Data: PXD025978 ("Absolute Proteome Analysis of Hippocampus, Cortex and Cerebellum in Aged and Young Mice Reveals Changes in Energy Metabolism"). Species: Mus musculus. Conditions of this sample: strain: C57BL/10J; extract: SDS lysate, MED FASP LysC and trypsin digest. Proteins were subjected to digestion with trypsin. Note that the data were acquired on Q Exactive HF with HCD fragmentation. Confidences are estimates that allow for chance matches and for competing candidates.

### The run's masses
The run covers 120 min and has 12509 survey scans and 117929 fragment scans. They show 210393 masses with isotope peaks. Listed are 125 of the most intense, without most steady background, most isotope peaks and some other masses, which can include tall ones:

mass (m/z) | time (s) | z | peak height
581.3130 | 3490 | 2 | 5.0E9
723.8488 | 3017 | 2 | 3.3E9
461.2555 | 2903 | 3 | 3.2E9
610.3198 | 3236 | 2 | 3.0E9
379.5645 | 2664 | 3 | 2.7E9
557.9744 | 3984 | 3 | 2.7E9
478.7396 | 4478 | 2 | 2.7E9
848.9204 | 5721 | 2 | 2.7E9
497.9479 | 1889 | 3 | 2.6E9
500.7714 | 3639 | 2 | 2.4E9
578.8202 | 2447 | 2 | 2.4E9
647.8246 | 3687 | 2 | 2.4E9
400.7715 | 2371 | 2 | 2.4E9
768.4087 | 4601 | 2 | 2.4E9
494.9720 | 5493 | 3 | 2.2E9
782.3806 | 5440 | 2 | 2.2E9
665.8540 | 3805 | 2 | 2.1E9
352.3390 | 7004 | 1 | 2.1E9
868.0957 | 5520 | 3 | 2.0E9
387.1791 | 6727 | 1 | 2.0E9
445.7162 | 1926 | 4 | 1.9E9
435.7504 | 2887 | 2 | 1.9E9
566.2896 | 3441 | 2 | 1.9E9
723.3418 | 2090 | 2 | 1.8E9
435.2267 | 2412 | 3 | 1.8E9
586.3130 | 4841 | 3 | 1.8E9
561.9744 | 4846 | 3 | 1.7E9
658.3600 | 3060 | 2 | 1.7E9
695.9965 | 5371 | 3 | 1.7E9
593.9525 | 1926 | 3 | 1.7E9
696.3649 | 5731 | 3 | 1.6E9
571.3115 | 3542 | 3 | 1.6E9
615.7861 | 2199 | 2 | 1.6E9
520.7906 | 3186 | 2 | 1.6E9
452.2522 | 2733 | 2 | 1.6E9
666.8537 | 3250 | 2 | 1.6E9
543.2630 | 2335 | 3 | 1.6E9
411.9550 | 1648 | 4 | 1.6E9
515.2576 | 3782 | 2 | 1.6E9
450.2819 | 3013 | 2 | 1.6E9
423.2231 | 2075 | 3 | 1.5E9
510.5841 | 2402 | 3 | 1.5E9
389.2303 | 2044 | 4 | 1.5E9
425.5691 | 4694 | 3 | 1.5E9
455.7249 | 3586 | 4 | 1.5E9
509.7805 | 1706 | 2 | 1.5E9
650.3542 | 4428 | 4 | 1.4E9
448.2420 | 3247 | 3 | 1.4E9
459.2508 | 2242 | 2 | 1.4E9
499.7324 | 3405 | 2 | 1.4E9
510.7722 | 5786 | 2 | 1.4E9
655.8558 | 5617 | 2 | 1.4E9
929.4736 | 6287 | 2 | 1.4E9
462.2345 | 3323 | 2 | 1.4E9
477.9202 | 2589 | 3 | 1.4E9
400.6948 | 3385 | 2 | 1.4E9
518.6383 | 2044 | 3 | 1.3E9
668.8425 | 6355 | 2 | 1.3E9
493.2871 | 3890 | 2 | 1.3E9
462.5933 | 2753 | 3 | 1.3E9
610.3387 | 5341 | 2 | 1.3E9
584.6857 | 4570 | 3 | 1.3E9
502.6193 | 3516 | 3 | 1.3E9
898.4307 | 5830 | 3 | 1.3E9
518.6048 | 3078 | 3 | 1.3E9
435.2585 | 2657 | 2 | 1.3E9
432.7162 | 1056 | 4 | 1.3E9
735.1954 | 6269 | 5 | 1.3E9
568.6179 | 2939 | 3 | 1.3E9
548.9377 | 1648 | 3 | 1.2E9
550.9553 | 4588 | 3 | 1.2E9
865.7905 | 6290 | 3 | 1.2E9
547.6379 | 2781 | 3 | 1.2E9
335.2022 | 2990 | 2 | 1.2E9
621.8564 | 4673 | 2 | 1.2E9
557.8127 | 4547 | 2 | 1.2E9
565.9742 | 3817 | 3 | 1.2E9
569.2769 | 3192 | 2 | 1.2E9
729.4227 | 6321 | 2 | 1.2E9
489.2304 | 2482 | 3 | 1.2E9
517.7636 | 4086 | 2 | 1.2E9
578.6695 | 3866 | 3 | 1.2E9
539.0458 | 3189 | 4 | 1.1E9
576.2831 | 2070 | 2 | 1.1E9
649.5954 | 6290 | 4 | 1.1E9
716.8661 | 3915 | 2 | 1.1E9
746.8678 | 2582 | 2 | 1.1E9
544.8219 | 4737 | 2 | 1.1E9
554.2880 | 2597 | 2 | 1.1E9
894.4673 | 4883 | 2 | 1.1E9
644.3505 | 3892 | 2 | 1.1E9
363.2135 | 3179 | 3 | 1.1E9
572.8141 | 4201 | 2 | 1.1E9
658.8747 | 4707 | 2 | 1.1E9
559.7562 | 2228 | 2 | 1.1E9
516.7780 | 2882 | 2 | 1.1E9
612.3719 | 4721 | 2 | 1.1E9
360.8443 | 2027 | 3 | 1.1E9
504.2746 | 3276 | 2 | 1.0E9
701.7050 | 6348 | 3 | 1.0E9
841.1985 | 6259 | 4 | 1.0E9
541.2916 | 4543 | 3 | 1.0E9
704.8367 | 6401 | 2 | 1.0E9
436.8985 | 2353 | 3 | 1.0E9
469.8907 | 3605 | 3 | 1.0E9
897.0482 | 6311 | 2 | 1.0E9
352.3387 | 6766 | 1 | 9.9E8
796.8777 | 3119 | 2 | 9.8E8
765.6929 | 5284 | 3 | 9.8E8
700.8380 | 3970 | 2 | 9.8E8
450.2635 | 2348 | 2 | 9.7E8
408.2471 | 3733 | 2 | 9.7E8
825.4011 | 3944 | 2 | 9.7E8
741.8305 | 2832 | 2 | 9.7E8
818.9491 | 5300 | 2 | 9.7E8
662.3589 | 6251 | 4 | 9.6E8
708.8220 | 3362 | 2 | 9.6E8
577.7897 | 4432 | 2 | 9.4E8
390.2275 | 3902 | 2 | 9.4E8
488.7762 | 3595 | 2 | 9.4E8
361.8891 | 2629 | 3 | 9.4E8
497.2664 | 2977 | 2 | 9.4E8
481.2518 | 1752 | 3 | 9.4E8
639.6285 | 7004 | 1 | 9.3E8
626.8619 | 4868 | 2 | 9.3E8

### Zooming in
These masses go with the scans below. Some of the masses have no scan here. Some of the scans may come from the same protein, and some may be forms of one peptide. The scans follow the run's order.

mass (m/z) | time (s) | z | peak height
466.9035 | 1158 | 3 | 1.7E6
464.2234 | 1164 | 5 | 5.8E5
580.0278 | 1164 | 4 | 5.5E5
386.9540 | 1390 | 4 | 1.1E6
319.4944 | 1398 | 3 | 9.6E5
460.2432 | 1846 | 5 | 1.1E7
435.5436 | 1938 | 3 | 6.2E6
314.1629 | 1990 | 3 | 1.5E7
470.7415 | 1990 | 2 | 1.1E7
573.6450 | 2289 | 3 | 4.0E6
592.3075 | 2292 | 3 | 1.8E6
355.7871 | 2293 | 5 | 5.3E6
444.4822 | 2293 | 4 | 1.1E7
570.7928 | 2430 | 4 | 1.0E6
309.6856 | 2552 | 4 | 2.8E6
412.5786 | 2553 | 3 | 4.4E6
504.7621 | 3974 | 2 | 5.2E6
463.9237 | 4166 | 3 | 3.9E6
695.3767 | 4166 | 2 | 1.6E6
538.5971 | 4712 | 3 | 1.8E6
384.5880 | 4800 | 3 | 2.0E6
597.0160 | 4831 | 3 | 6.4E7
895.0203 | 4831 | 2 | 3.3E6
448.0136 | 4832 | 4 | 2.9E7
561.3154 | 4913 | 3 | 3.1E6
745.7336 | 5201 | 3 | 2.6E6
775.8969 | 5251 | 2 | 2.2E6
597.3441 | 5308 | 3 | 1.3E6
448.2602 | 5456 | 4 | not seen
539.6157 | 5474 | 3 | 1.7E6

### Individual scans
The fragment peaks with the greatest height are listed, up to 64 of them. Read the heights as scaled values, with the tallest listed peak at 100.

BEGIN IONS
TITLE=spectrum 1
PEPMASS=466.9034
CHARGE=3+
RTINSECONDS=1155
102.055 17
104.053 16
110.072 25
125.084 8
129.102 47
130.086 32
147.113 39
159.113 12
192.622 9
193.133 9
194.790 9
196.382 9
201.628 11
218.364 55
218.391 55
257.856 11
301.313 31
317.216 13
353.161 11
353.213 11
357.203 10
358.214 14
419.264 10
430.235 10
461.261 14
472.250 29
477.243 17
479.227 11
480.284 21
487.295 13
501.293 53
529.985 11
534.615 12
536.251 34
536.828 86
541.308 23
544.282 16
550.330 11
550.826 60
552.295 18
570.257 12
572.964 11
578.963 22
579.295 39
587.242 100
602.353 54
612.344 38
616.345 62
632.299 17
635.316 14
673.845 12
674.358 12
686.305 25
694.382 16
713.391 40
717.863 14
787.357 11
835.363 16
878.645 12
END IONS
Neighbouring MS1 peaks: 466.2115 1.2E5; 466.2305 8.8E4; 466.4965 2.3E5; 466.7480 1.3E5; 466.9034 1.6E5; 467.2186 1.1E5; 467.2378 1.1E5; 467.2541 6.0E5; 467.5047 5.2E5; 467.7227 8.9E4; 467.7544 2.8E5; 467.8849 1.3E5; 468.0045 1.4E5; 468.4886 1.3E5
Peak annotations: 147.11 is y1 +K, 317.22 is y3 +GL, 159.11 is y3(2+), 541.31 is y5 +SH, 612.34 is y6 +A, 713.39 is y7 +T, 357.20 is y7(2+), 587.24 is b5, 686.31 is b6 +V, 787.36 is b7 +T, 570.26 is b11(2+), 129.10 is y1-H2O, 130.09 is y1-NH3, 102.06 is imm E, 110.07 is imm H
Peptide matches:
* DREGEVTASHGLK (confident)

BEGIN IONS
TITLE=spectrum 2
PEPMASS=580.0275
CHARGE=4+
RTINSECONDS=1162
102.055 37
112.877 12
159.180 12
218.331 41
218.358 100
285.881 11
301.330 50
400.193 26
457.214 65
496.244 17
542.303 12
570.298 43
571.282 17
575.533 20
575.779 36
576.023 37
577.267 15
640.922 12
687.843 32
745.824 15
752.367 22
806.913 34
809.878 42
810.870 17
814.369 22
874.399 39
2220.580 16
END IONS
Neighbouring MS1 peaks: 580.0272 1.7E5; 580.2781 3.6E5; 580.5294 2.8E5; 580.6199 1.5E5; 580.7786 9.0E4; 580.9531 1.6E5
Peak annotations: 687.84 is y11(2+), 752.37 is y12(2+) +E, 809.88 is y13(2+) +D, 874.40 is y14(2+) +E, 400.19 is b3 +RQN(+0.98), 457.21 is b4 +G, 570.30 is b5 +I, 814.37 is b7 +ED, 542.30 is a5, 102.06 is imm E
Peptide matches:
* RQN(+0.98)GIEDESHEYRPRTSNK (probable)

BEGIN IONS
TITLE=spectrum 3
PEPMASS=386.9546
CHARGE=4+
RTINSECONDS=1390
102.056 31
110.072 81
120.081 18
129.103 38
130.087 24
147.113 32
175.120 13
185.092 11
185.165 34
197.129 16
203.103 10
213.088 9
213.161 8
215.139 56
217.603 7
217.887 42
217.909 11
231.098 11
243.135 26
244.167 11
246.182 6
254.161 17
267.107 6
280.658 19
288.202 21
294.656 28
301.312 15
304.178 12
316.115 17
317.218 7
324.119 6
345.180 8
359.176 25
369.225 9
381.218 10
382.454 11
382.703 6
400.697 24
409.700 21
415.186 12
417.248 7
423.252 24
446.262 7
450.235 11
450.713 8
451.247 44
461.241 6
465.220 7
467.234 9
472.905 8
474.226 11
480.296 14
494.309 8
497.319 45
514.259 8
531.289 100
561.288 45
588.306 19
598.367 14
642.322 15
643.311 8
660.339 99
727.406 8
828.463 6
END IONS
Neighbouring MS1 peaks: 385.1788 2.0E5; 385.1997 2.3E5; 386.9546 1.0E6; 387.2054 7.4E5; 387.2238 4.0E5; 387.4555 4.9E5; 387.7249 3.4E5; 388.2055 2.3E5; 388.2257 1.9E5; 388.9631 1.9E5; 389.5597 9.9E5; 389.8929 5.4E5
Peak annotations: 147.11 is y1 +K, 244.17 is y2 +P, 497.32 is y4 +PR, 598.37 is y5 +T, 727.41 is y6 +E, 828.46 is y7 +T, 304.18 is b2 +RF, 451.25 is b3 +F, 588.31 is b4 +H, 294.66 is b4(2+), 359.18 is b5(2+) +E, 409.70 is b6(2+) +T, 474.23 is b7(2+) +E, 129.10 is y1-H2O, 130.09 is y1-NH3, 480.30 is y4-NH3, 400.70 is b6-H2O(2+), 465.22 is b7-H2O(2+), 642.32 is b10-H2O(2+), 423.25 is a3, 382.45 is p-H2O(4+), 382.70 is p-NH3(4+), 102.06 is imm E, 110.07 is imm H, 120.08 is imm F
Peptide matches:
* RFFHETETPRPK (confident)

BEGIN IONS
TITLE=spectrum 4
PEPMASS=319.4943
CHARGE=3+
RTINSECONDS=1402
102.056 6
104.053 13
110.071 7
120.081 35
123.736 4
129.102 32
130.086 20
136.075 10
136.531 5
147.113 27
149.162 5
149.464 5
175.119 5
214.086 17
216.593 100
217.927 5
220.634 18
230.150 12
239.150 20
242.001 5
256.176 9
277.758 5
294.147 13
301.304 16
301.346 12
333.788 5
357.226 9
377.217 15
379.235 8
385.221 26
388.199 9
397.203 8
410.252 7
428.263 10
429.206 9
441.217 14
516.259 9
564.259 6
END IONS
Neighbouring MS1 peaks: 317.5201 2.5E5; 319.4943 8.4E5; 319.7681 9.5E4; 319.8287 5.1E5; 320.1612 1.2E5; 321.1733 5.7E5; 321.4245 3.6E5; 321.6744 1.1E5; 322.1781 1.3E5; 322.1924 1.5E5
Peak annotations: 147.11 is y1 +K, 294.15 is y2 +M(+15.99), 441.22 is y3 +F, 429.21 is y6(2+) +REM, 256.18 is b2 +VR, 385.22 is b3 +E, 516.26 is b4 +M, 129.10 is y1-H2O, 130.09 is y1-NH3, 230.15 is y2-CH4SO, 377.22 is y3-CH4SO, 397.20 is y6-CH4SO(2+), 239.15 is b2-NH3, 357.23 is a3, 564.26 is REMF internal, 102.06 is imm E, 104.05 is imm M, 120.08 is imm F
Peptide matches:
* VREMFM(+15.99)K (confident)

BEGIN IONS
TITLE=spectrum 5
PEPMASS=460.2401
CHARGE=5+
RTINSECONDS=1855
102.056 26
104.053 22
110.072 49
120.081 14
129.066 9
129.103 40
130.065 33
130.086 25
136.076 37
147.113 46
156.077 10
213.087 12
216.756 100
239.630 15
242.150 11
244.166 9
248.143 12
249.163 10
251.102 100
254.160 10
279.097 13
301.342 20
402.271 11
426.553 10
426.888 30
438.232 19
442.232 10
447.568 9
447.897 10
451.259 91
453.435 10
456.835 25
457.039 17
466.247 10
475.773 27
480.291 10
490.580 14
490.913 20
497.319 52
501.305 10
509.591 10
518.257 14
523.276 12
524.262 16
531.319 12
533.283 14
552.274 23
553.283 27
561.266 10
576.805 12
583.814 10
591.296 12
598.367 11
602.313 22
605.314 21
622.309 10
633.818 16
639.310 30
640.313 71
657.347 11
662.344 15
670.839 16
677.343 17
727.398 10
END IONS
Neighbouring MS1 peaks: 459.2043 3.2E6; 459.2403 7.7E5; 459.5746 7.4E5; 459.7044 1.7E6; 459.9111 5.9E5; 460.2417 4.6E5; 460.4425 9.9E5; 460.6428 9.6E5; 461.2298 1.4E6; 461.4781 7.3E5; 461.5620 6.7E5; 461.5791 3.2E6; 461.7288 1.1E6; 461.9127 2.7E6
Relative to scan 3, the neutral mass is about 752.37 Da heavier. The peaks in common include scan 3's y1, y2, y4 and y5. Shifted by that mass, divided by the ion's charge: that scan's b4(2+) to 670.84 (b10(2+) here).
Peak annotations: 147.11 is y1 +K, 244.17 is y2 +P, 497.32 is y4 +PR, 249.16 is y4(2+), 598.37 is y5 +T, 523.28 is b4, 602.31 is b9(2+), 670.84 is b10(2+) +H, 447.57 is b10(3+), 490.58 is b11(3+) +E, 524.26 is b12(3+) +T, 129.10 is y1-H2O, 130.09 is y1-NH3, 480.29 is y4-NH3, 605.31 is b5-NH3, 456.84 is p-NH3(5+), 102.06 is imm E, 104.05 is imm M, 110.07 is imm H, 120.08 is imm F, 457.04 is p-NH3(5+) M+1, 490.91 is b11(3+) M+1
Peptide matches:
* QRTHVMRFFHETETPRPK (confident)

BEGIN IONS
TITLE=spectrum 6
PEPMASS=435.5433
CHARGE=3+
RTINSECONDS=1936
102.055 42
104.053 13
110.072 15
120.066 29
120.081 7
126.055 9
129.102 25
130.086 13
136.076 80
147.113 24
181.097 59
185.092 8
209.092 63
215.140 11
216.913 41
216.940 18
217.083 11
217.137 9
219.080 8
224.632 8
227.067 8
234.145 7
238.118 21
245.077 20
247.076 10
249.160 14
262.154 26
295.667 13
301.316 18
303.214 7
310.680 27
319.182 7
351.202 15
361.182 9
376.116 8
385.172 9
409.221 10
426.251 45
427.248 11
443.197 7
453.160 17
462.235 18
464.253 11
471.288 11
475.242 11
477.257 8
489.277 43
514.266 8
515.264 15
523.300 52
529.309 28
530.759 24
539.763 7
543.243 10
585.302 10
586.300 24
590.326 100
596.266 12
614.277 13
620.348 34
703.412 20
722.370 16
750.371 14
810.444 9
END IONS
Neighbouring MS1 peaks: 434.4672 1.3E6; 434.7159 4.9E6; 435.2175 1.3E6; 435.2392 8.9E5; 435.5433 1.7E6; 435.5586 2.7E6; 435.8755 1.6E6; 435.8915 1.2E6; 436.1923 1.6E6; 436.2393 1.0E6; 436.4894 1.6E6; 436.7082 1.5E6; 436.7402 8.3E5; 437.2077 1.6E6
Peak annotations: 147.11 is y1 +K, 303.21 is y2 +R, 489.28 is y4 +GE, 590.33 is y5 +T, 295.67 is y5(2+), 703.41 is y6 +I, 475.24 is y8(2+) +DM, 539.76 is y9(2+) +E, 129.10 is y1-H2O, 130.09 is y1-NH3, 530.76 is y9-H2O(2+), 209.09 is b2-H2O, 453.16 is b4-H2O, 102.06 is a1, 376.12 is EDM internal, 104.05 is imm M
Peptide matches:
* EPEDMITGERK (confident)

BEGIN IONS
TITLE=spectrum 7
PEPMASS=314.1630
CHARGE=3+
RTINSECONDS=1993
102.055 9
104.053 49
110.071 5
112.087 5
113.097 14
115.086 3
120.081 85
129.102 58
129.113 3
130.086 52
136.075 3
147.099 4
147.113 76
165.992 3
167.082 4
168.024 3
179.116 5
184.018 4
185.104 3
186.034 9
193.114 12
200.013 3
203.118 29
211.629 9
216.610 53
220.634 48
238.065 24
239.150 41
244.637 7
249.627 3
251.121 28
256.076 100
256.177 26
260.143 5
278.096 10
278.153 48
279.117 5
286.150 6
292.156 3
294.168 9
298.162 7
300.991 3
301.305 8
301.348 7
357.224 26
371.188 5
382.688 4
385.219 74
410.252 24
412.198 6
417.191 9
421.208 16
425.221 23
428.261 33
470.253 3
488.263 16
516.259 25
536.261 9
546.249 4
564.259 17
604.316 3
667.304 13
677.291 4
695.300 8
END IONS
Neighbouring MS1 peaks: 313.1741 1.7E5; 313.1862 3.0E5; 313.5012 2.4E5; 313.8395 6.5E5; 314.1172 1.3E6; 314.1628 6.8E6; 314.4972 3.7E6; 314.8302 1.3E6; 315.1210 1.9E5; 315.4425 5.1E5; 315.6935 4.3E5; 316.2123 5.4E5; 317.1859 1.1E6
Compared with scan 4, the neutral mass is about 15.99 Da lighter. The peaks in common include that scan's b2, b3, b4 and y1. Moved by the same mass, divided by the ion's charge: scan 4's y2 to 278.15, y3 to 425.22, y6(2+) to 421.21.
Peak annotations: 147.11 is y1 +K, 278.15 is y2 +M, 425.22 is y3 +F, 421.21 is y6(2+) +REM, 256.18 is b2 +VR, 385.22 is b3 +E, 193.11 is b3(2+), 516.26 is b4 +M, 129.10 is y1-H2O, 130.09 is y1-NH3, 260.14 is y2-H2O, 412.20 is y6-H2O(2+), 239.15 is b2-NH3, 120.08 is b2-NH3(2+), 249.63 is b4-H2O(2+), 357.22 is a3, 488.26 is a4, 251.12 is MF-CO internal, 279.12 is MF internal, 286.15 is RE internal, 417.19 is REM internal, 564.26 is REMF internal, 102.06 is imm E, 104.05 is imm M, 112.09 is imm R-NH3, 129.11 is imm R
Peptide matches:
* VREMFMK (confident)

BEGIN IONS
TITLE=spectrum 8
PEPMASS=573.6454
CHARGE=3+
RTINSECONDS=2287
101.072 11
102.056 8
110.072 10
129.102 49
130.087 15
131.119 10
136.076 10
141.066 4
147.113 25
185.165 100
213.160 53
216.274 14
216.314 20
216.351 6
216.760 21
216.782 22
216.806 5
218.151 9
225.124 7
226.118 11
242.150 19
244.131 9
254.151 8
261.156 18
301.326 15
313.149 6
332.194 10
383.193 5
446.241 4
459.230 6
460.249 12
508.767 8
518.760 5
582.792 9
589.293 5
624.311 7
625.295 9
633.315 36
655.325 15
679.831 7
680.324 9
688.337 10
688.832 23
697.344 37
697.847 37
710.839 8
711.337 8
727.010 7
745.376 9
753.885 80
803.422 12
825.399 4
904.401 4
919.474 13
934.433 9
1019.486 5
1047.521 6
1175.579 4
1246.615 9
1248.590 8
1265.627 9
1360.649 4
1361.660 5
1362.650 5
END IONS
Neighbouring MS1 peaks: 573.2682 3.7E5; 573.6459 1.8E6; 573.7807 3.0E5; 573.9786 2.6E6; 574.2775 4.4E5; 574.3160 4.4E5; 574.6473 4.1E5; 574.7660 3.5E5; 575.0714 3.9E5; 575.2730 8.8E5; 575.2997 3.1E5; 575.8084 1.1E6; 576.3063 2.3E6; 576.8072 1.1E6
Peak annotations: 147.11 is y1 +K, 261.16 is y2 +N, 332.19 is y3 +A, 460.25 is y4 +Q, 589.29 is y5 +E, 518.76 is y9(2+), 582.79 is y10(2+) +Q, 1265.63 is y11 +T, 633.32 is y11(2+), 697.34 is y12(2+) +Q, 753.89 is y13(2+) +I, 803.42 is y14(2+) +V, 213.16 is b2 +LV, 129.10 is y1-H2O, 130.09 is y1-NH3, 244.13 is y2-NH3, 1019.49 is y9-NH3, 1248.59 is y11-NH3, 624.31 is y11-H2O(2+), 688.34 is y12-H2O(2+), 688.83 is y12-NH3(2+), 745.38 is y13-NH3(2+), 185.17 is a2, 242.15 is IQ internal, 101.07 is imm Q, 102.06 is imm E, 136.08 is imm Y, 697.85 is y12(2+) M+1
Peptide matches:
* LVIQTQGRAYEQANK (confident)

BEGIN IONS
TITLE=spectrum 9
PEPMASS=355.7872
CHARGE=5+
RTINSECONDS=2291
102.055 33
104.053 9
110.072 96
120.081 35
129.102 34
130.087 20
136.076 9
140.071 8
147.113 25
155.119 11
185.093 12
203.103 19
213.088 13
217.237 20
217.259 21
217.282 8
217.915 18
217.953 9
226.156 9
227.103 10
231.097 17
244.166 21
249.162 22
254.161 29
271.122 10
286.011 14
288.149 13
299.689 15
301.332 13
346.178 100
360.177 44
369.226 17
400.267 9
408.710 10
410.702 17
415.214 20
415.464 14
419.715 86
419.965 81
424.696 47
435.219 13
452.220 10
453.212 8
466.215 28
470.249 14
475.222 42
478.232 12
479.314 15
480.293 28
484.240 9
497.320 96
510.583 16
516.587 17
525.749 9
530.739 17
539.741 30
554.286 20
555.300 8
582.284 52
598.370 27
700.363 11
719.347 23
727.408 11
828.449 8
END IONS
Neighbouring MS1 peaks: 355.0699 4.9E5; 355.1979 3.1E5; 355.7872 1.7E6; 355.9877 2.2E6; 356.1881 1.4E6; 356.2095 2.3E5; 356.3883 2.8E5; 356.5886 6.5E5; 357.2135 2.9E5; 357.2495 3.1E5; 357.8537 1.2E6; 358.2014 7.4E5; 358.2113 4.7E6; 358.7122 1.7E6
Compared with scan 3, the neutral mass is about 230.11 Da heavier. Recurring here: that scan's y1, y2, y4, y5, y6 and y7.
Peak annotations: 147.11 is y1 +K, 244.17 is y2 +P, 400.27 is y3 +R, 497.32 is y4 +P, 249.16 is y4(2+), 598.37 is y5 +T, 299.69 is y5(2+), 727.41 is y6 +E, 828.45 is y7 +T, 129.10 is y1-H2O, 130.09 is y1-NH3, 226.16 is y2-H2O, 480.29 is y4-NH3, 470.25 is y8-H2O(2+), 435.22 is MRF internal, 582.28 is MRFF internal, 102.06 is imm E, 104.05 is imm M, 110.07 is imm H, 120.08 is imm F
Peptide matches:
* VMRFFHETETPRPK (confident)

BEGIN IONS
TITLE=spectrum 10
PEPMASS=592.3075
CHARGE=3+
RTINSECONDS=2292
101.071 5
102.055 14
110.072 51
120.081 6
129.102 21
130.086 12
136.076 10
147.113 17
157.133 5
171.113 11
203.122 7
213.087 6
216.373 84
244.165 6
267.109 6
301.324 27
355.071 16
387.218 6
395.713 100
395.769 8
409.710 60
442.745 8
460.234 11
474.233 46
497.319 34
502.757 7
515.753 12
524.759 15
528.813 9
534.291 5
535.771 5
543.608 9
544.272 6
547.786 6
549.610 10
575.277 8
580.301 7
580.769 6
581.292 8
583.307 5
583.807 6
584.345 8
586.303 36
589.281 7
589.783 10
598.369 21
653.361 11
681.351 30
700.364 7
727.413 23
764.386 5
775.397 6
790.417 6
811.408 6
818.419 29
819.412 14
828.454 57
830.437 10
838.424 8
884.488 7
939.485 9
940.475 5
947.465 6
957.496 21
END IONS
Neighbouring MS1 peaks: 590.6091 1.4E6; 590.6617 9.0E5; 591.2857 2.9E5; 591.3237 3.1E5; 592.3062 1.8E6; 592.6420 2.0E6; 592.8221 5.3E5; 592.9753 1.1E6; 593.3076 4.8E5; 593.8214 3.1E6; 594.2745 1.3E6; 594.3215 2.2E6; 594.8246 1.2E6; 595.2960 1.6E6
Same neutral mass as scan 9, at another charge and at about the same time. Recurring here: scan 9's y1, y2, y4, y5, y6 and y7.
Peak annotations: 147.11 is y1 +K, 244.17 is y2 +P, 497.32 is y4 +PR, 598.37 is y5 +T, 727.41 is y6 +E, 828.45 is y7 +T, 957.50 is y8 +E, 547.79 is y9(2+) +H, 838.42 is y13(2+), 387.22 is b3 +VMR, 534.29 is b4 +F, 681.35 is b5 +F, 818.42 is b6 +H, 409.71 is b6(2+), 947.47 is b7 +E, 474.23 is b7(2+), 524.76 is b8(2+) +T, 589.28 is b9(2+) +E, 129.10 is y1-H2O, 130.09 is y1-NH3, 939.49 is y8-H2O, 940.48 is y8-NH3, 764.39 is y12-NH3(2+), 515.75 is b8-H2O(2+), 580.77 is b9-NH3(2+), 203.12 is a2, 653.36 is a5, 790.42 is a6, 586.30 is p-H2O(3+), 267.11 is HE internal, 102.06 is imm E, 110.07 is imm H, 120.08 is imm F, 589.78 is b9(2+) M+1
Peptide matches:
* VMRFFHETETPRPK (confident)

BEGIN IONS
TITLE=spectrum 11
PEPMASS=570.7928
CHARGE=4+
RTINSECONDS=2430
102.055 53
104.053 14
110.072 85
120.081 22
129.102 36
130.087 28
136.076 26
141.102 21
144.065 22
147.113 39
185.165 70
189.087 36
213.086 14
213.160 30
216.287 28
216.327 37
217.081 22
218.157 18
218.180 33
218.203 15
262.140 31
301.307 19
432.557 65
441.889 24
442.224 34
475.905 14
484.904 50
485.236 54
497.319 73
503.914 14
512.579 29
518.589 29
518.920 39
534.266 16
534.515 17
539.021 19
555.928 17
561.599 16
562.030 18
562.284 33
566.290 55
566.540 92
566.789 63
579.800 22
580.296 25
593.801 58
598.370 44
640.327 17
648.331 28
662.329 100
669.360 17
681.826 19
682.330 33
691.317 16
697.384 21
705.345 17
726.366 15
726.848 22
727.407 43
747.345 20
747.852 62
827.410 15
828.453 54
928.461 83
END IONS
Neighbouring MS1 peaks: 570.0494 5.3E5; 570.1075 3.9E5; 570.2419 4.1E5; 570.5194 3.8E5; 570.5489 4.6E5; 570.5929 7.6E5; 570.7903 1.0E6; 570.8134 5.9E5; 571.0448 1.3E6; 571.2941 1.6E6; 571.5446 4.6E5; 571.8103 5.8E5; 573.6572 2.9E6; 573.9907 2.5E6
Against scan 5, the neutral mass is about 17.02 Da lighter. Recurring here: that scan's y1, y4 and y5. Moved by the same mass, divided by the ion's charge: scan 5's b9(2+) to 593.80, b10(2+) to 662.33, b10(3+) to 441.89, b11(3+) to 484.90, b12(3+) to 518.59.
Peak annotations: 147.11 is y1 +K, 497.32 is y4 +PRP, 598.37 is y5 +T, 727.41 is y6 +E, 828.45 is y7 +T, 593.80 is b9(2+), 662.33 is b10(2+) +H, 441.89 is b10(3+), 726.85 is b11(2+) +E, 484.90 is b11(3+), 518.59 is b12(3+) +T, 561.60 is b13(3+) +E, 129.10 is y1-H2O, 130.09 is y1-NH3, 566.29 is p-H2O(4+), 566.54 is p-NH3(4+), 102.06 is imm E, 104.05 is imm M, 110.07 is imm H, 120.08 is imm F, 442.22 is b10(3+) M+1, 485.24 is b11(3+) M+1, 518.92 is b12(3+) M+1, 566.79 is p-NH3(4+) M+1
Peptide matches:
* (-17.03)-QRTHVMRFFHETETPRPK (probable)

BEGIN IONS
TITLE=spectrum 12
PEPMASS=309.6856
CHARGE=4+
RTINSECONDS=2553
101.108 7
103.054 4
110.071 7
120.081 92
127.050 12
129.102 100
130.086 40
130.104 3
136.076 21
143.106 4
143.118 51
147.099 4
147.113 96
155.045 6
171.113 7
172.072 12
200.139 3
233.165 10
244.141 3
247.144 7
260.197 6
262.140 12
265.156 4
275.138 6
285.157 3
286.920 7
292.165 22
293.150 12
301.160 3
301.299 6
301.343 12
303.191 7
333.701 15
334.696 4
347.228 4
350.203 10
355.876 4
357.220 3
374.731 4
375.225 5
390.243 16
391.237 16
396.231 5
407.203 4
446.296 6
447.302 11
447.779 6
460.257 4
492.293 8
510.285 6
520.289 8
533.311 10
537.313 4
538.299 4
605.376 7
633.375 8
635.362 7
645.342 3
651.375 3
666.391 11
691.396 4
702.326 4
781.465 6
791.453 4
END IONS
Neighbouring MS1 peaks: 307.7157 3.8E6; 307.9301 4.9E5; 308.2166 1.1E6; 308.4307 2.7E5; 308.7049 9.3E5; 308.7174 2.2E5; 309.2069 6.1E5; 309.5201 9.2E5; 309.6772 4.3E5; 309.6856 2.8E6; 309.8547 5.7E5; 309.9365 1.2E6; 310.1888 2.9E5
Peak annotations: 147.11 is y1 +K, 262.14 is y2 +D, 375.23 is y3 +L, 334.70 is y5(2+) +RH, 781.47 is y6 +L, 391.24 is y6(2+), 447.78 is y7(2+) +I, 533.31 is y9(2+) +GN, 355.88 is y9(3+), 171.11 is b2 +AV, 129.10 is y1-H2O, 130.09 is y1-NH3, 143.12 is a2, 200.14 is a3, 285.16 is GNI internal, 101.11 is imm K, 110.07 is imm H, 130.10 is y1-H2O M+1
Peptide matches:
* AVGNILRHLDK (confident)

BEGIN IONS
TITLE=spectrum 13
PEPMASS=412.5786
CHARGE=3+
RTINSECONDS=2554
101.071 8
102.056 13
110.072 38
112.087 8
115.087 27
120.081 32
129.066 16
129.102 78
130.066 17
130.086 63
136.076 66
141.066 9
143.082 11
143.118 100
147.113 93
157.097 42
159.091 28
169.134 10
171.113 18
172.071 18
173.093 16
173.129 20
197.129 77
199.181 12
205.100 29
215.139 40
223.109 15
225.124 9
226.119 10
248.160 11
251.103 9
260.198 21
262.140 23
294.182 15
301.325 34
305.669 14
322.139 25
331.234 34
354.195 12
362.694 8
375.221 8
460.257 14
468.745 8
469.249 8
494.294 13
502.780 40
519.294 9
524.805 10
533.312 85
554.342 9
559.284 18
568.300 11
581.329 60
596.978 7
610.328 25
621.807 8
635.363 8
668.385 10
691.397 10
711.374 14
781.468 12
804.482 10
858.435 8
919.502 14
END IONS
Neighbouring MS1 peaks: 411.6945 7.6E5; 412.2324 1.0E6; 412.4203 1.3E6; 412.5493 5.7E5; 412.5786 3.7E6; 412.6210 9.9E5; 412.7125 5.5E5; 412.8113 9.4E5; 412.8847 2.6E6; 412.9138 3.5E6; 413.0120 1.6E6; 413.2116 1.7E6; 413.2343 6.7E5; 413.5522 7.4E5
The same neutral mass as scan 12, in a different charge state and at about the same time. Recurring here: scan 12's b2, y1, y2, y3, y6 and y9(2+).
Peak annotations: 147.11 is y1 +K, 262.14 is y2 +D, 375.22 is y3 +L, 668.39 is y5 +RH, 781.47 is y6 +L, 533.31 is y9(2+) +GNI, 171.11 is b2 +AV, 129.10 is y1-H2O, 130.09 is y1-NH3, 143.12 is a2, 110.07 is imm H, 112.09 is imm R-NH3
Peptide matches:
* AVGNILRHLDK (confident)

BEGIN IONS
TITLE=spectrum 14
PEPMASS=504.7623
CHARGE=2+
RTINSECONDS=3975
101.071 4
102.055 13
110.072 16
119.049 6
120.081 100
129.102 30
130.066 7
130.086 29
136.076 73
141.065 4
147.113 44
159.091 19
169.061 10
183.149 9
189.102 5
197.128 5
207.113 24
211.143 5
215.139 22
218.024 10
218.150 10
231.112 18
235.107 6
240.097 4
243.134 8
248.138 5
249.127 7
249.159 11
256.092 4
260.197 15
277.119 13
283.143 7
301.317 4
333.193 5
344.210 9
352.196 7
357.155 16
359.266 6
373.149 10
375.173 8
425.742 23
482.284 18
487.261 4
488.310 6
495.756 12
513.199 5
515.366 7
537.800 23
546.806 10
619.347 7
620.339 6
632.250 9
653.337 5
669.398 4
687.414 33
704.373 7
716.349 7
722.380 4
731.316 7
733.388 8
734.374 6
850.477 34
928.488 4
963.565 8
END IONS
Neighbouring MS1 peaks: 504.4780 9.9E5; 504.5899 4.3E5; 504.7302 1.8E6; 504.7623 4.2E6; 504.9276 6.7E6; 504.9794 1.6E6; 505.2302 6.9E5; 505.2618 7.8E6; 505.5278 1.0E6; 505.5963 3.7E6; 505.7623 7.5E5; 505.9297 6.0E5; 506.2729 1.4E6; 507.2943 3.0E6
Peak annotations: 147.11 is y1 +K, 260.20 is y2 +L, 359.27 is y3 +V, 488.31 is y4 +E, 619.35 is y5 +M, 733.39 is y6 +N, 129.10 is y1-H2O, 130.09 is y1-NH3, 373.15 is b3-NH3, 632.25 is b5-H2O, 731.32 is b6-H2O, 101.07 is a1, 248.14 is a2, 495.76 is p-H2O(2+), 102.06 is imm E, 120.08 is imm F
Peptide matches:
* QFNMEVLK (confident)
Apparently also in the isolation window: EGSFELYGDRVLK (3+, m/z 504.93): 515.37 is y4, 687.41 is y6, 850.48 is y7, 963.57 is y8

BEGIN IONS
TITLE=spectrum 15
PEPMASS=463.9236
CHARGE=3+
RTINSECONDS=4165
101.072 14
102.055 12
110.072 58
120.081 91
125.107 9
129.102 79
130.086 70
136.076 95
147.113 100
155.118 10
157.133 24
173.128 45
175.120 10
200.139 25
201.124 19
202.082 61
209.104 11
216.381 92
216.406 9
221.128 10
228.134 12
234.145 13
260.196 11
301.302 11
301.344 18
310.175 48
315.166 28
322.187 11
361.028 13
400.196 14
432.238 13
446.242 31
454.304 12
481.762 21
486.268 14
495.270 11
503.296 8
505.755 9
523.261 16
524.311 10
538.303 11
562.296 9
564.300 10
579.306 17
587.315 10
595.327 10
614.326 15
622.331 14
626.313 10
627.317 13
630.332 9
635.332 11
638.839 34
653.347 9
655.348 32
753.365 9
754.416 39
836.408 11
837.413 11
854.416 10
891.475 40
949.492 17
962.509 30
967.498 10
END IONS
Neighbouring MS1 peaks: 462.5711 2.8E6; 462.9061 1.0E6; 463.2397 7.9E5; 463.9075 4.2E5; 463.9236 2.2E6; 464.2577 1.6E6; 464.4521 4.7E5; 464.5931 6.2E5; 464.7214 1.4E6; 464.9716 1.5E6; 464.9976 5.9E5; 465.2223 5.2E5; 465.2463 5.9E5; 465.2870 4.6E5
Peak annotations: 147.11 is y1 +K, 310.18 is y2 +Y, 524.31 is y4 +TL, 655.35 is y5 +M, 754.42 is y6 +V, 891.48 is y7 +H, 446.24 is y7(2+), 962.51 is y8 +A, 481.76 is y8(2+), 538.30 is y9(2+) +L, 595.33 is y10(2+) +N, 638.84 is y11(2+) +S, 201.12 is b2 +LS, 315.17 is b3 +N, 967.50 is b9, 622.33 is b11(2+) +LY, 129.10 is y1-H2O, 130.09 is y1-NH3, 630.33 is y11-NH3(2+), 949.49 is b9-H2O, 173.13 is a2, 200.14 is NL-CO internal, 202.08 is SN internal, 209.10 is AH internal, 228.13 is NL internal, 322.19 is LAH internal, 110.07 is imm H, 136.08 is imm Y
Peptide matches:
* LSNLAHVMTLYK (confident)

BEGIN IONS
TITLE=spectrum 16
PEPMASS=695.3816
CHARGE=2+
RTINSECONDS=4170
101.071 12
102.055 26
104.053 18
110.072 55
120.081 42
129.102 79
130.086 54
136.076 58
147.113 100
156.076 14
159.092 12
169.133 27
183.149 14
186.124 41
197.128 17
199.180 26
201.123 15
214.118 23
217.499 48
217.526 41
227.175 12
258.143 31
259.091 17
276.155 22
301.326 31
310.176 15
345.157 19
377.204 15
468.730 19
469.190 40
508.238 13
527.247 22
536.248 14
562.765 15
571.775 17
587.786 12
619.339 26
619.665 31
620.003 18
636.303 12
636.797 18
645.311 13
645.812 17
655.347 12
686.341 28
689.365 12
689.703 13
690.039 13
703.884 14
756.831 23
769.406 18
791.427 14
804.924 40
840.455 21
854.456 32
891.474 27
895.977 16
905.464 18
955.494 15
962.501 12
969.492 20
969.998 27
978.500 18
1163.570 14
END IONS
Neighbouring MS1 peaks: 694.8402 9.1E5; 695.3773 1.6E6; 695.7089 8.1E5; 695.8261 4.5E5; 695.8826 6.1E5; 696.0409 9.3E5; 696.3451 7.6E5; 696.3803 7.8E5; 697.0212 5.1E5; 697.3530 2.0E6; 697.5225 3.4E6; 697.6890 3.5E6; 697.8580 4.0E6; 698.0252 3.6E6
The same neutral mass as scan 15, in a different charge state and at about the same time. Shared peaks include that scan's b2, y1, y2, y5 and y7.
Peak annotations: 147.11 is y1 +K, 310.18 is y2 +Y, 655.35 is y5 +MTL, 891.47 is y7 +HV, 201.12 is b2 +LS, 129.10 is y1-H2O, 130.09 is y1-NH3, 104.05 is imm M, 110.07 is imm H, 136.08 is imm Y
Peptide matches:
* LSNLAHVMTLYK (confident)

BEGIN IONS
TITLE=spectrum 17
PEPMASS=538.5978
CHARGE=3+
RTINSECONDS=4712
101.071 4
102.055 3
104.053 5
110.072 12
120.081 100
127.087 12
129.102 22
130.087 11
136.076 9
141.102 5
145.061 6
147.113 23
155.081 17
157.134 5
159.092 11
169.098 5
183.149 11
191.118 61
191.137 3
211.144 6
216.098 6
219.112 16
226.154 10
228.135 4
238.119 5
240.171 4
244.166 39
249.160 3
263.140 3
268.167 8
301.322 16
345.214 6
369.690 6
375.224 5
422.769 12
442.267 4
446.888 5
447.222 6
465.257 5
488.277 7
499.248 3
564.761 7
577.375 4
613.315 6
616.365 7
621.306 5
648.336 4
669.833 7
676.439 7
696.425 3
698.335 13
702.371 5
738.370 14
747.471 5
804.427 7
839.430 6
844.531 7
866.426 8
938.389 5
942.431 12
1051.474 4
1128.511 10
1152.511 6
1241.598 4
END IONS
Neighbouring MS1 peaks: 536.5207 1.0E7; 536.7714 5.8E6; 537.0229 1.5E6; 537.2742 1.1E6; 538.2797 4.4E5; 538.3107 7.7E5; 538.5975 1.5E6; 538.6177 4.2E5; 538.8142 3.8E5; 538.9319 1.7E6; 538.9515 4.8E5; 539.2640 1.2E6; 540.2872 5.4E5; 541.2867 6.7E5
Peak annotations: 147.11 is y1 +K, 244.17 is y2 +P, 345.21 is y3 +T, 702.37 is y6 +EDI, 839.43 is y7 +H, 942.43 is y8 +C, 1128.51 is y9 +W, 564.76 is y9(2+), 1241.60 is y10 +L, 621.31 is y10(2+), 669.83 is y11(2+) +P, 446.89 is y11(3+), 698.34 is y12(2+) +G, 219.11 is b2 +AF, 129.10 is y1-H2O, 130.09 is y1-NH3, 226.15 is y2-H2O, 191.12 is a2, 127.09 is GP-CO internal, 155.08 is GP internal, 183.15 is PL-CO internal, 211.14 is PL internal, 268.17 is GPL internal, 102.06 is imm E, 110.07 is imm H, 120.08 is imm F, 159.09 is imm W, 447.22 is y11(3+) M+1
Peptide matches:
* AFGPLWCHEDITPK (confident)
Apparently also in the isolation window: SGSPAVLAFVK (2+, m/z 538.31): 145.06 is b2, 499.25 is b6, 577.38 is y5, 676.44 is y6, 747.47 is y7, 844.53 is y8

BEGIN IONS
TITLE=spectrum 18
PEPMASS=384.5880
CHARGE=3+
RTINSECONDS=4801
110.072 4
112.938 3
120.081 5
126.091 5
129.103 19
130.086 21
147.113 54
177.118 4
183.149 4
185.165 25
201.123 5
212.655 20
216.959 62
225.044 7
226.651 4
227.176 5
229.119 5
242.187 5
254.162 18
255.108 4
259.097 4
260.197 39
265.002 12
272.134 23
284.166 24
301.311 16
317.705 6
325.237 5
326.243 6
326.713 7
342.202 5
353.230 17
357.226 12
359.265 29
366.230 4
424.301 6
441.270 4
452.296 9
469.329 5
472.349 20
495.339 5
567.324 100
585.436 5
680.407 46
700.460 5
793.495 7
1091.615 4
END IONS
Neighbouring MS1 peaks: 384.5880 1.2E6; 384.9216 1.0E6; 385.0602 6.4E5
Peak annotations: 147.11 is y1 +K, 260.20 is y2 +I, 359.27 is y3 +V, 472.35 is y4 +L, 585.44 is y5 +L, 700.46 is y6 +D, 254.16 is b2 +PR, 353.23 is b3 +V, 177.12 is b3(2+), 452.30 is b4 +V, 226.65 is b4(2+), 567.32 is b5 +D, 284.17 is b5(2+), 680.41 is b6 +L, 793.50 is b7 +L, 129.10 is y1-H2O, 130.09 is y1-NH3, 242.19 is y2-H2O, 325.24 is a3, 424.30 is a4, 201.12 is DL-CO internal, 227.18 is LL internal, 229.12 is DL internal, 326.24 is LLV internal, 342.20 is DLL internal, 441.27 is VDLL internal
Peptide matches:
* PRVVDLLVIK (confident)

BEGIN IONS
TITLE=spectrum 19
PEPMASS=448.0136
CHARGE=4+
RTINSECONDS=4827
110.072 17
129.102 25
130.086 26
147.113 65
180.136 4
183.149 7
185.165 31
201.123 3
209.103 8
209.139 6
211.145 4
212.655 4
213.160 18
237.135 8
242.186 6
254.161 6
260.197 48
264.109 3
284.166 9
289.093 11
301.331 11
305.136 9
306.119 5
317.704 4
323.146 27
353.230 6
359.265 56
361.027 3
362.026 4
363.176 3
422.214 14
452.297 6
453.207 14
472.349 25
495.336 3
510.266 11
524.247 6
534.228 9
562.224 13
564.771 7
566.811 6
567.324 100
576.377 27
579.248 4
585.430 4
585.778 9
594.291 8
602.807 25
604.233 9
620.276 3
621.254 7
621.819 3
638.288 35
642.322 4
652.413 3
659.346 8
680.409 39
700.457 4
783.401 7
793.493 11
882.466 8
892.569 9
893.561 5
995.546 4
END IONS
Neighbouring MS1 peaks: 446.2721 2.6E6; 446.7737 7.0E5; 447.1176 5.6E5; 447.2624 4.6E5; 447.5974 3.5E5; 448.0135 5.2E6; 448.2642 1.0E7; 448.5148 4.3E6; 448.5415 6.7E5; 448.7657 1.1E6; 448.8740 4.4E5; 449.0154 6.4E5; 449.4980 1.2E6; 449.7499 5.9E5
Relative to scan 18, the neutral mass is about 637.28 Da heavier. Shared peaks include that scan's y1, y2, y3, y4, y5 and y6. Shifted by that mass, divided by the ion's charge: that scan's b5(2+) to 602.81 (b11(2+) here).
Peak annotations: 147.11 is y1 +K, 260.20 is y2 +I, 359.27 is y3 +V, 180.14 is y3(2+), 472.35 is y4 +L, 585.43 is y5 +L, 700.46 is y6 +D, 576.38 is y10(2+), 323.15 is b3 +NAH, 422.21 is b4 +V, 638.29 is b6 +TD, 602.81 is b11(2+), 659.35 is b12(2+) +L, 129.10 is y1-H2O, 130.09 is y1-NH3, 242.19 is y2-H2O, 305.14 is b3-H2O, 306.12 is b3-NH3, 620.28 is b6-H2O, 594.29 is b11-NH3(2+), 185.17 is LV-CO internal, 201.12 is VT internal, 209.10 is AH internal, 209.14 is HV-CO internal, 213.16 is LV internal, 237.14 is HV internal, 254.16 is PR internal, 353.23 is PRV internal, 452.30 is PRVV internal, 453.21 is HVTD internal, 567.32 is PRVVD internal, 680.41 is PRVVDL internal, 110.07 is imm H
Peptide matches:
* NAHVTDPRVVDLLVIK (confident)

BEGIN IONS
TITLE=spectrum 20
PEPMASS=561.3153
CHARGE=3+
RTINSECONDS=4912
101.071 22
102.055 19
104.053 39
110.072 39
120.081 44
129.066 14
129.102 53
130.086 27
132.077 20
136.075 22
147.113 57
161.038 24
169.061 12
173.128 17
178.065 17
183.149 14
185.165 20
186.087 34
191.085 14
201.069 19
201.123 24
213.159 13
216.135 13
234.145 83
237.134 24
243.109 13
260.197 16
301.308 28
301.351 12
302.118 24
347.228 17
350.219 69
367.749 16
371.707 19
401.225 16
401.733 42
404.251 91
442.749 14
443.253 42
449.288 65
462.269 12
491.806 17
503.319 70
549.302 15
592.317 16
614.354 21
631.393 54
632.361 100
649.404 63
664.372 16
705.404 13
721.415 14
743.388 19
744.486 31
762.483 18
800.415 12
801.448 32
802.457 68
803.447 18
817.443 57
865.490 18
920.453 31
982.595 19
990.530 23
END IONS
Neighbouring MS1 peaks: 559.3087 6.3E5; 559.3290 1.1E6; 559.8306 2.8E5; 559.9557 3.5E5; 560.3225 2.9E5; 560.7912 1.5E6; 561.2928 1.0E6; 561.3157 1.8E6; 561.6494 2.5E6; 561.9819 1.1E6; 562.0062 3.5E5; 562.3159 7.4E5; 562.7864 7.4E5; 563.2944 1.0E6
Peak annotations: 147.11 is y1 +K, 234.15 is y2 +S, 347.23 is y3 +L, 404.25 is y4 +G, 503.32 is y5 +V, 632.36 is y6 +E, 817.44 is y8 +GQ, 920.45 is y9 +C, 213.16 is b2 +LV, 350.22 is b3 +H, 449.29 is b4 +V, 649.40 is b6 +LS, 762.48 is b7 +L, 865.49 is b8 +C, 129.10 is y1-H2O, 130.09 is y1-NH3, 216.14 is y2-H2O, 614.35 is y6-H2O, 743.39 is y7-NH3, 371.71 is y7-H2O(2+), 800.42 is y8-NH3, 631.39 is b6-H2O, 185.17 is a2, 161.04 is CG internal, 173.13 is LS-CO internal, 186.09 is GQ internal, 201.12 is LS internal, 237.13 is VH internal, 101.07 is imm Q, 102.06 is imm E, 110.07 is imm H
Peptide matches:
* LVHVLSLCGQEVGLSK (confident)

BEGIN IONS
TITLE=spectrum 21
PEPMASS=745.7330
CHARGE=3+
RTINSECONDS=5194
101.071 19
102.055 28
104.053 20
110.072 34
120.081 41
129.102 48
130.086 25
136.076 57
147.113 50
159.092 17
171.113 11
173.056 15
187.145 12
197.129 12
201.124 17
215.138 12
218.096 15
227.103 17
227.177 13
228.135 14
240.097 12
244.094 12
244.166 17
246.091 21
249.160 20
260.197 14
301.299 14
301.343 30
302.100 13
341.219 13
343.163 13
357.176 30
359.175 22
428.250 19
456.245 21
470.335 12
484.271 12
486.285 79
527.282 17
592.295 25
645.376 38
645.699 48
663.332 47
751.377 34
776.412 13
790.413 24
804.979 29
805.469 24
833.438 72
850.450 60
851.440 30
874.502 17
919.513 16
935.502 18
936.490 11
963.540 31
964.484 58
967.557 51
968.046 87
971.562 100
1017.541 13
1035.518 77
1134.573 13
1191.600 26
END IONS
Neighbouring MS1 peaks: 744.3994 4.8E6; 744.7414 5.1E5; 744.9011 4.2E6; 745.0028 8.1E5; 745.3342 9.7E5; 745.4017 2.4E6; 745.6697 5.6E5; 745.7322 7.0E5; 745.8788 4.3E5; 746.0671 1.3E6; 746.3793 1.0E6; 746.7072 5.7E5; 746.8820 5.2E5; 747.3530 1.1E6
Peak annotations: 147.11 is y1 +K, 874.50 is y8, 971.56 is y9 +P, 486.29 is y9(2+), 804.98 is y16(2+), 967.56 is y19(2+) +PPM, 173.06 is b2 +DG, 302.10 is b3 +E, 129.10 is y1-H2O, 130.09 is y1-NH3, 228.14 is GAV internal, 341.22 is GAVL internal, 102.06 is imm E, 104.05 is imm M
Peptide matches:
* DGEPPMPVTGAVLPSGNTLRVK (probable)
Apparently also in the isolation window: ADIGVAMGIAGSDVSK (2+, m/z 745.88): 357.18 is b4, 456.25 is b5, 527.28 is b6, 592.30 is y6, 663.33 is y7, 776.41 is y8, 833.44 is y9, 1035.52 is y11, 1191.60 is y13

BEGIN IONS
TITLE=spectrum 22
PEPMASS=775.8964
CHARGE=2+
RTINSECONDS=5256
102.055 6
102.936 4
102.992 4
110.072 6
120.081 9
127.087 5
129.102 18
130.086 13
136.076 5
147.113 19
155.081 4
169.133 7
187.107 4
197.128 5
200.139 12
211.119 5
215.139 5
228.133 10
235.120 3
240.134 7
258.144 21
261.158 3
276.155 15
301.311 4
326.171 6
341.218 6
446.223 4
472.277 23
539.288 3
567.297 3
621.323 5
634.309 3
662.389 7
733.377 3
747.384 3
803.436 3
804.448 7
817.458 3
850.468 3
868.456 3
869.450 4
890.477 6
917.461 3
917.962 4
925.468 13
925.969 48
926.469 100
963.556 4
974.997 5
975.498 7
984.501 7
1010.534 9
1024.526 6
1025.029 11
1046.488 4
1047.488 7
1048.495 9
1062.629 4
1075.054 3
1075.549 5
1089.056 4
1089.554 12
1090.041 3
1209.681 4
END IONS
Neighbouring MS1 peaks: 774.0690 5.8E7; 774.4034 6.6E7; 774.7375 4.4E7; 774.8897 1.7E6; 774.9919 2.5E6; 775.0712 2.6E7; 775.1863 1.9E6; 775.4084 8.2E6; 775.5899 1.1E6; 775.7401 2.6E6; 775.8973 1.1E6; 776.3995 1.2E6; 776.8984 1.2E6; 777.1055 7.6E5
Peak annotations: 147.11 is y1 +K, 446.22 is y4 +PDS, 984.50 is y9, 747.38 is y14(2+), 155.08 is b2 +GP, 567.30 is b6, 129.10 is y1-H2O, 130.09 is y1-NH3, 127.09 is a2
Peptide matches:
* GPPAMLPINVDPDSK (unlikely)
* NLTERYLAWQEK (unlikely)

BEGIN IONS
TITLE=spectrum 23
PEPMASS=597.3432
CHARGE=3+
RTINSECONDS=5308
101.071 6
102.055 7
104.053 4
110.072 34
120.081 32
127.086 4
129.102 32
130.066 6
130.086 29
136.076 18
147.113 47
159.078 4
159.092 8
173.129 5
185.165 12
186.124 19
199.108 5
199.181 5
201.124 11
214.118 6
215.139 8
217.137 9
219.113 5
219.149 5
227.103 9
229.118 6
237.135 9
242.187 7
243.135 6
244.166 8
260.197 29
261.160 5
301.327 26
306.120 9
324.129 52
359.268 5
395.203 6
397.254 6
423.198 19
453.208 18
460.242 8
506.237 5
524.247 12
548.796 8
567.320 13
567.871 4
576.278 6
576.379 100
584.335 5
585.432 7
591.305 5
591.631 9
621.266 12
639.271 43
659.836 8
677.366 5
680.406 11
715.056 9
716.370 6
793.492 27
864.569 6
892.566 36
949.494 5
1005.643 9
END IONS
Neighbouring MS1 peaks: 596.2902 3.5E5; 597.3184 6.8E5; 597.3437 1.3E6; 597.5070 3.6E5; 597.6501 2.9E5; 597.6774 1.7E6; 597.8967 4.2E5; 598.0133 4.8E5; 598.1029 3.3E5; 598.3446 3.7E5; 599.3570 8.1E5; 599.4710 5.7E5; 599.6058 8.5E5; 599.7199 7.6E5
Compared with scan 19, this peptide measures about 0.98 Da heavier. Shared peaks include scan 19's y1, y2, y3, y5 and y10(2+). Shifted by that mass, divided by the ion's charge: that scan's b3 to 324.13, b4 to 423.20, b6 to 639.27, b12(2+) to 659.84.
Peak annotations: 147.11 is y1 +K, 260.20 is y2 +I, 359.27 is y3 +V, 585.43 is y5 +LL, 576.38 is y10(2+), 324.13 is b3 +N(+0.98)AH, 423.20 is b4 +V, 524.25 is b5 +T, 639.27 is b6 +D, 659.84 is b12(2+), 129.10 is y1-H2O, 130.09 is y1-NH3, 242.19 is y2-H2O, 567.87 is y10-NH3(2+), 306.12 is b3-H2O, 506.24 is b5-H2O, 621.27 is b6-H2O, 159.08 is a2, 395.20 is a4, 173.13 is VT-CO internal, 201.12 is VT internal, 229.12 is DL internal, 237.14 is HV internal, 453.21 is HVTD internal, 680.41 is PRVVDL internal, 110.07 is imm H
Peptide matches:
* N(+0.98)AHVTDPRVVDLLVIK (confident)

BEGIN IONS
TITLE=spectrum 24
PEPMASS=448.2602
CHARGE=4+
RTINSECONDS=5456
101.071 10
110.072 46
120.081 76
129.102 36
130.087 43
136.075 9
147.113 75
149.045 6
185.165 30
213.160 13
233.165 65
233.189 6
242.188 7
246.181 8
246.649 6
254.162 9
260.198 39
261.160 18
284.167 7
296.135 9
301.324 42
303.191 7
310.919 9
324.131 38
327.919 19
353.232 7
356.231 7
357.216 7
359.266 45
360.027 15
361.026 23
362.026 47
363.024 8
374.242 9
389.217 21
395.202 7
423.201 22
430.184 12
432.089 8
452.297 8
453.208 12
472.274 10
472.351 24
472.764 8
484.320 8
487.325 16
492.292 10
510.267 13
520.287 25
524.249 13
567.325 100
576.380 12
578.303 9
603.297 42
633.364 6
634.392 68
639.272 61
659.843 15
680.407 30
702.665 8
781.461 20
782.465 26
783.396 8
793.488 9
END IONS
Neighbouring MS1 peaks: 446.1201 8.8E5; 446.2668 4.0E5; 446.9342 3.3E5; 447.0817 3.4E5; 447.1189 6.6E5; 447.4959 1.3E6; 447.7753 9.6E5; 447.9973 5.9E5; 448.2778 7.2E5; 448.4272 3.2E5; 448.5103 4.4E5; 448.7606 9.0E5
Same neutral mass as scan 23, at another charge, but 2 min later. Recurring here: that scan's b4, b5, b6, b12(2+), y1, y2, y3 and y10(2+).
Peak annotations: 147.11 is y1 +K, 260.20 is y2 +I, 359.27 is y3 +V, 472.35 is y4 +L, 576.38 is y10(2+), 324.13 is b3 +N(+0.98)AH, 423.20 is b4 +V, 524.25 is b5 +T, 639.27 is b6 +D, 603.30 is b11(2+), 659.84 is b12(2+) +L, 129.10 is y1-H2O, 130.09 is y1-NH3, 242.19 is y2-H2O, 296.14 is a3, 395.20 is a4, 353.23 is PRV internal, 452.30 is PRVV internal, 453.21 is HVTD internal, 567.33 is PRVVD internal, 680.41 is PRVVDL internal, 110.07 is imm H
Peptide matches:
* N(+0.98)AHVTDPRVVDLLVIK (probable)

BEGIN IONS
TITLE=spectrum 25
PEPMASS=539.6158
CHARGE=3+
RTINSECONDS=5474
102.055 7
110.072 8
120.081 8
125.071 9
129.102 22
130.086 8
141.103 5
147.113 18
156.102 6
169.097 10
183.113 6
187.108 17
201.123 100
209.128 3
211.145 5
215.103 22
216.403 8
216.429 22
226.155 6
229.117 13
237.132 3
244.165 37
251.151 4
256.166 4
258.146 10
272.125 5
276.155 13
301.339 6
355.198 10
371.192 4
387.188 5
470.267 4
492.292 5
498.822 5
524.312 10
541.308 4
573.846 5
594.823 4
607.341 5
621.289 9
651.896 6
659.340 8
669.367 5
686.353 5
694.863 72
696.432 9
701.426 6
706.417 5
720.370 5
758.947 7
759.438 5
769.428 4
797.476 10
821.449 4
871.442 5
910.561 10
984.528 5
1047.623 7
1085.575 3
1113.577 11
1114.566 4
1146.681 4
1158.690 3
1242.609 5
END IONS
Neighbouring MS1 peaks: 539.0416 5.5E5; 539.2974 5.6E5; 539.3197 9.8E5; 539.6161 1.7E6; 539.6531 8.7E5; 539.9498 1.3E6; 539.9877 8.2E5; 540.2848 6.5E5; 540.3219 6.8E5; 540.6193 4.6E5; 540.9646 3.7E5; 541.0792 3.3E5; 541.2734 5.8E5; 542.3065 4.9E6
Peak annotations: 147.11 is y1 +K, 276.16 is y2 +E, 621.29 is y5 +CLE, 720.37 is y6 +V, 594.82 is y10(2+), 659.34 is y11(2+) +E, 694.86 is y12(2+) +A, 229.12 is b2 +DI, 769.43 is b7, 129.10 is y1-H2O, 130.09 is y1-NH3, 258.15 is y2-H2O, 387.19 is y3-H2O, 686.35 is y12-NH3(2+), 201.12 is a2, 102.06 is imm E
Peptide matches:
* DIAERIAQVCLEEK (confident)
Apparently also in the isolation window: VDVGVVHLTPLIEPK (3+, m/z 539.32): 215.10 is b2, 244.17 is y2, 371.19 is b4, 696.43 is y6, 797.48 is y7, 910.56 is y8, 1047.62 is y9, 1146.68 is y10

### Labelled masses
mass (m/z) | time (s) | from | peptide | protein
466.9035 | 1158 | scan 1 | DREGEVTASHGLK | Fry
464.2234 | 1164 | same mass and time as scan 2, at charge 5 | RQN(+0.98)GIEDESHEYRPRTSNK | Fry
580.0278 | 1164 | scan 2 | RQN(+0.98)GIEDESHEYRPRTSNK | Fry
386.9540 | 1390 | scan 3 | RFFHETETPRPK | Ndufa6
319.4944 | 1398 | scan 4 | VREMFM(+15.99)K | Ndufa6
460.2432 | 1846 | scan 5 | QRTHVMRFFHETETPRPK | Ndufa6
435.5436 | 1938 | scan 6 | EPEDMITGERK | Fry
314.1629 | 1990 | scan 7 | VREMFMK | Ndufa6
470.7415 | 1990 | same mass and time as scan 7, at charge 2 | VREMFMK | Ndufa6
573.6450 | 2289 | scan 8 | LVIQTQGRAYEQANK | Fry
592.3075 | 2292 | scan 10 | VMRFFHETETPRPK | Ndufa6
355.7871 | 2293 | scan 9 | VMRFFHETETPRPK | Ndufa6
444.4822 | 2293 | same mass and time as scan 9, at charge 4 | VMRFFHETETPRPK | Ndufa6
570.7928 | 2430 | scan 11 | (-17.03)-QRTHVMRFFHETETPRPK | Ndufa6
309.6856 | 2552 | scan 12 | AVGNILRHLDK | Fry
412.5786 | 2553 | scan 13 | AVGNILRHLDK | Fry
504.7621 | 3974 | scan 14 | QFNMEVLK | Fry
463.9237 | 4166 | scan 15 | LSNLAHVMTLYK | Fry
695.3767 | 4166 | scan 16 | LSNLAHVMTLYK | Fry
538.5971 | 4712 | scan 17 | AFGPLWCHEDITPK | Fry
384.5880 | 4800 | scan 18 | PRVVDLLVIK | Ndufa6
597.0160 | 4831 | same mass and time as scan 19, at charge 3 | NAHVTDPRVVDLLVIK | Ndufa6
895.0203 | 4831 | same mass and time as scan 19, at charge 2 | NAHVTDPRVVDLLVIK | Ndufa6
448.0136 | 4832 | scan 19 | NAHVTDPRVVDLLVIK | Ndufa6
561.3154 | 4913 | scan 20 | LVHVLSLCGQEVGLSK | Fry
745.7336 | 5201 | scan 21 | DGEPPMPVTGAVLPSGNTLRVK | Fry
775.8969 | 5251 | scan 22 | GPPAMLPINVDPDSK (only a guess) | Fry, if the peptide is right
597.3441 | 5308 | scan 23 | N(+0.98)AHVTDPRVVDLLVIK | Ndufa6
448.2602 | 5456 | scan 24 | N(+0.98)AHVTDPRVVDLLVIK | Ndufa6
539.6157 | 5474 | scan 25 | DIAERIAQVCLEEK | Fry

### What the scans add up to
- Scans 1, 2, 6, 8, 12, 13, 14, 15, 16, 17, 20, 21 and 25: 11 peptides of Protein furry homolog (Fry, E9Q8I9). These scans cover residues 134-152, 513-534, 562-572, 589-599, 698-712, 1390-1402, 1803-1816, 2173-2186, 2190-2201, 2270-2277 and 2405-2420 of its 3020 residues. Scan 22 may belong here too.
- Scans 3, 4, 5, 7, 9, 10, 11, 18, 19, 23 and 24: 6 peptides of NADH dehydrogenase [ubiquinone] 1 alpha subcomplex subunit 6 (Ndufa6, Q9CQZ5). These scans cover residues 66-88 and 102-119 of its 131 residues.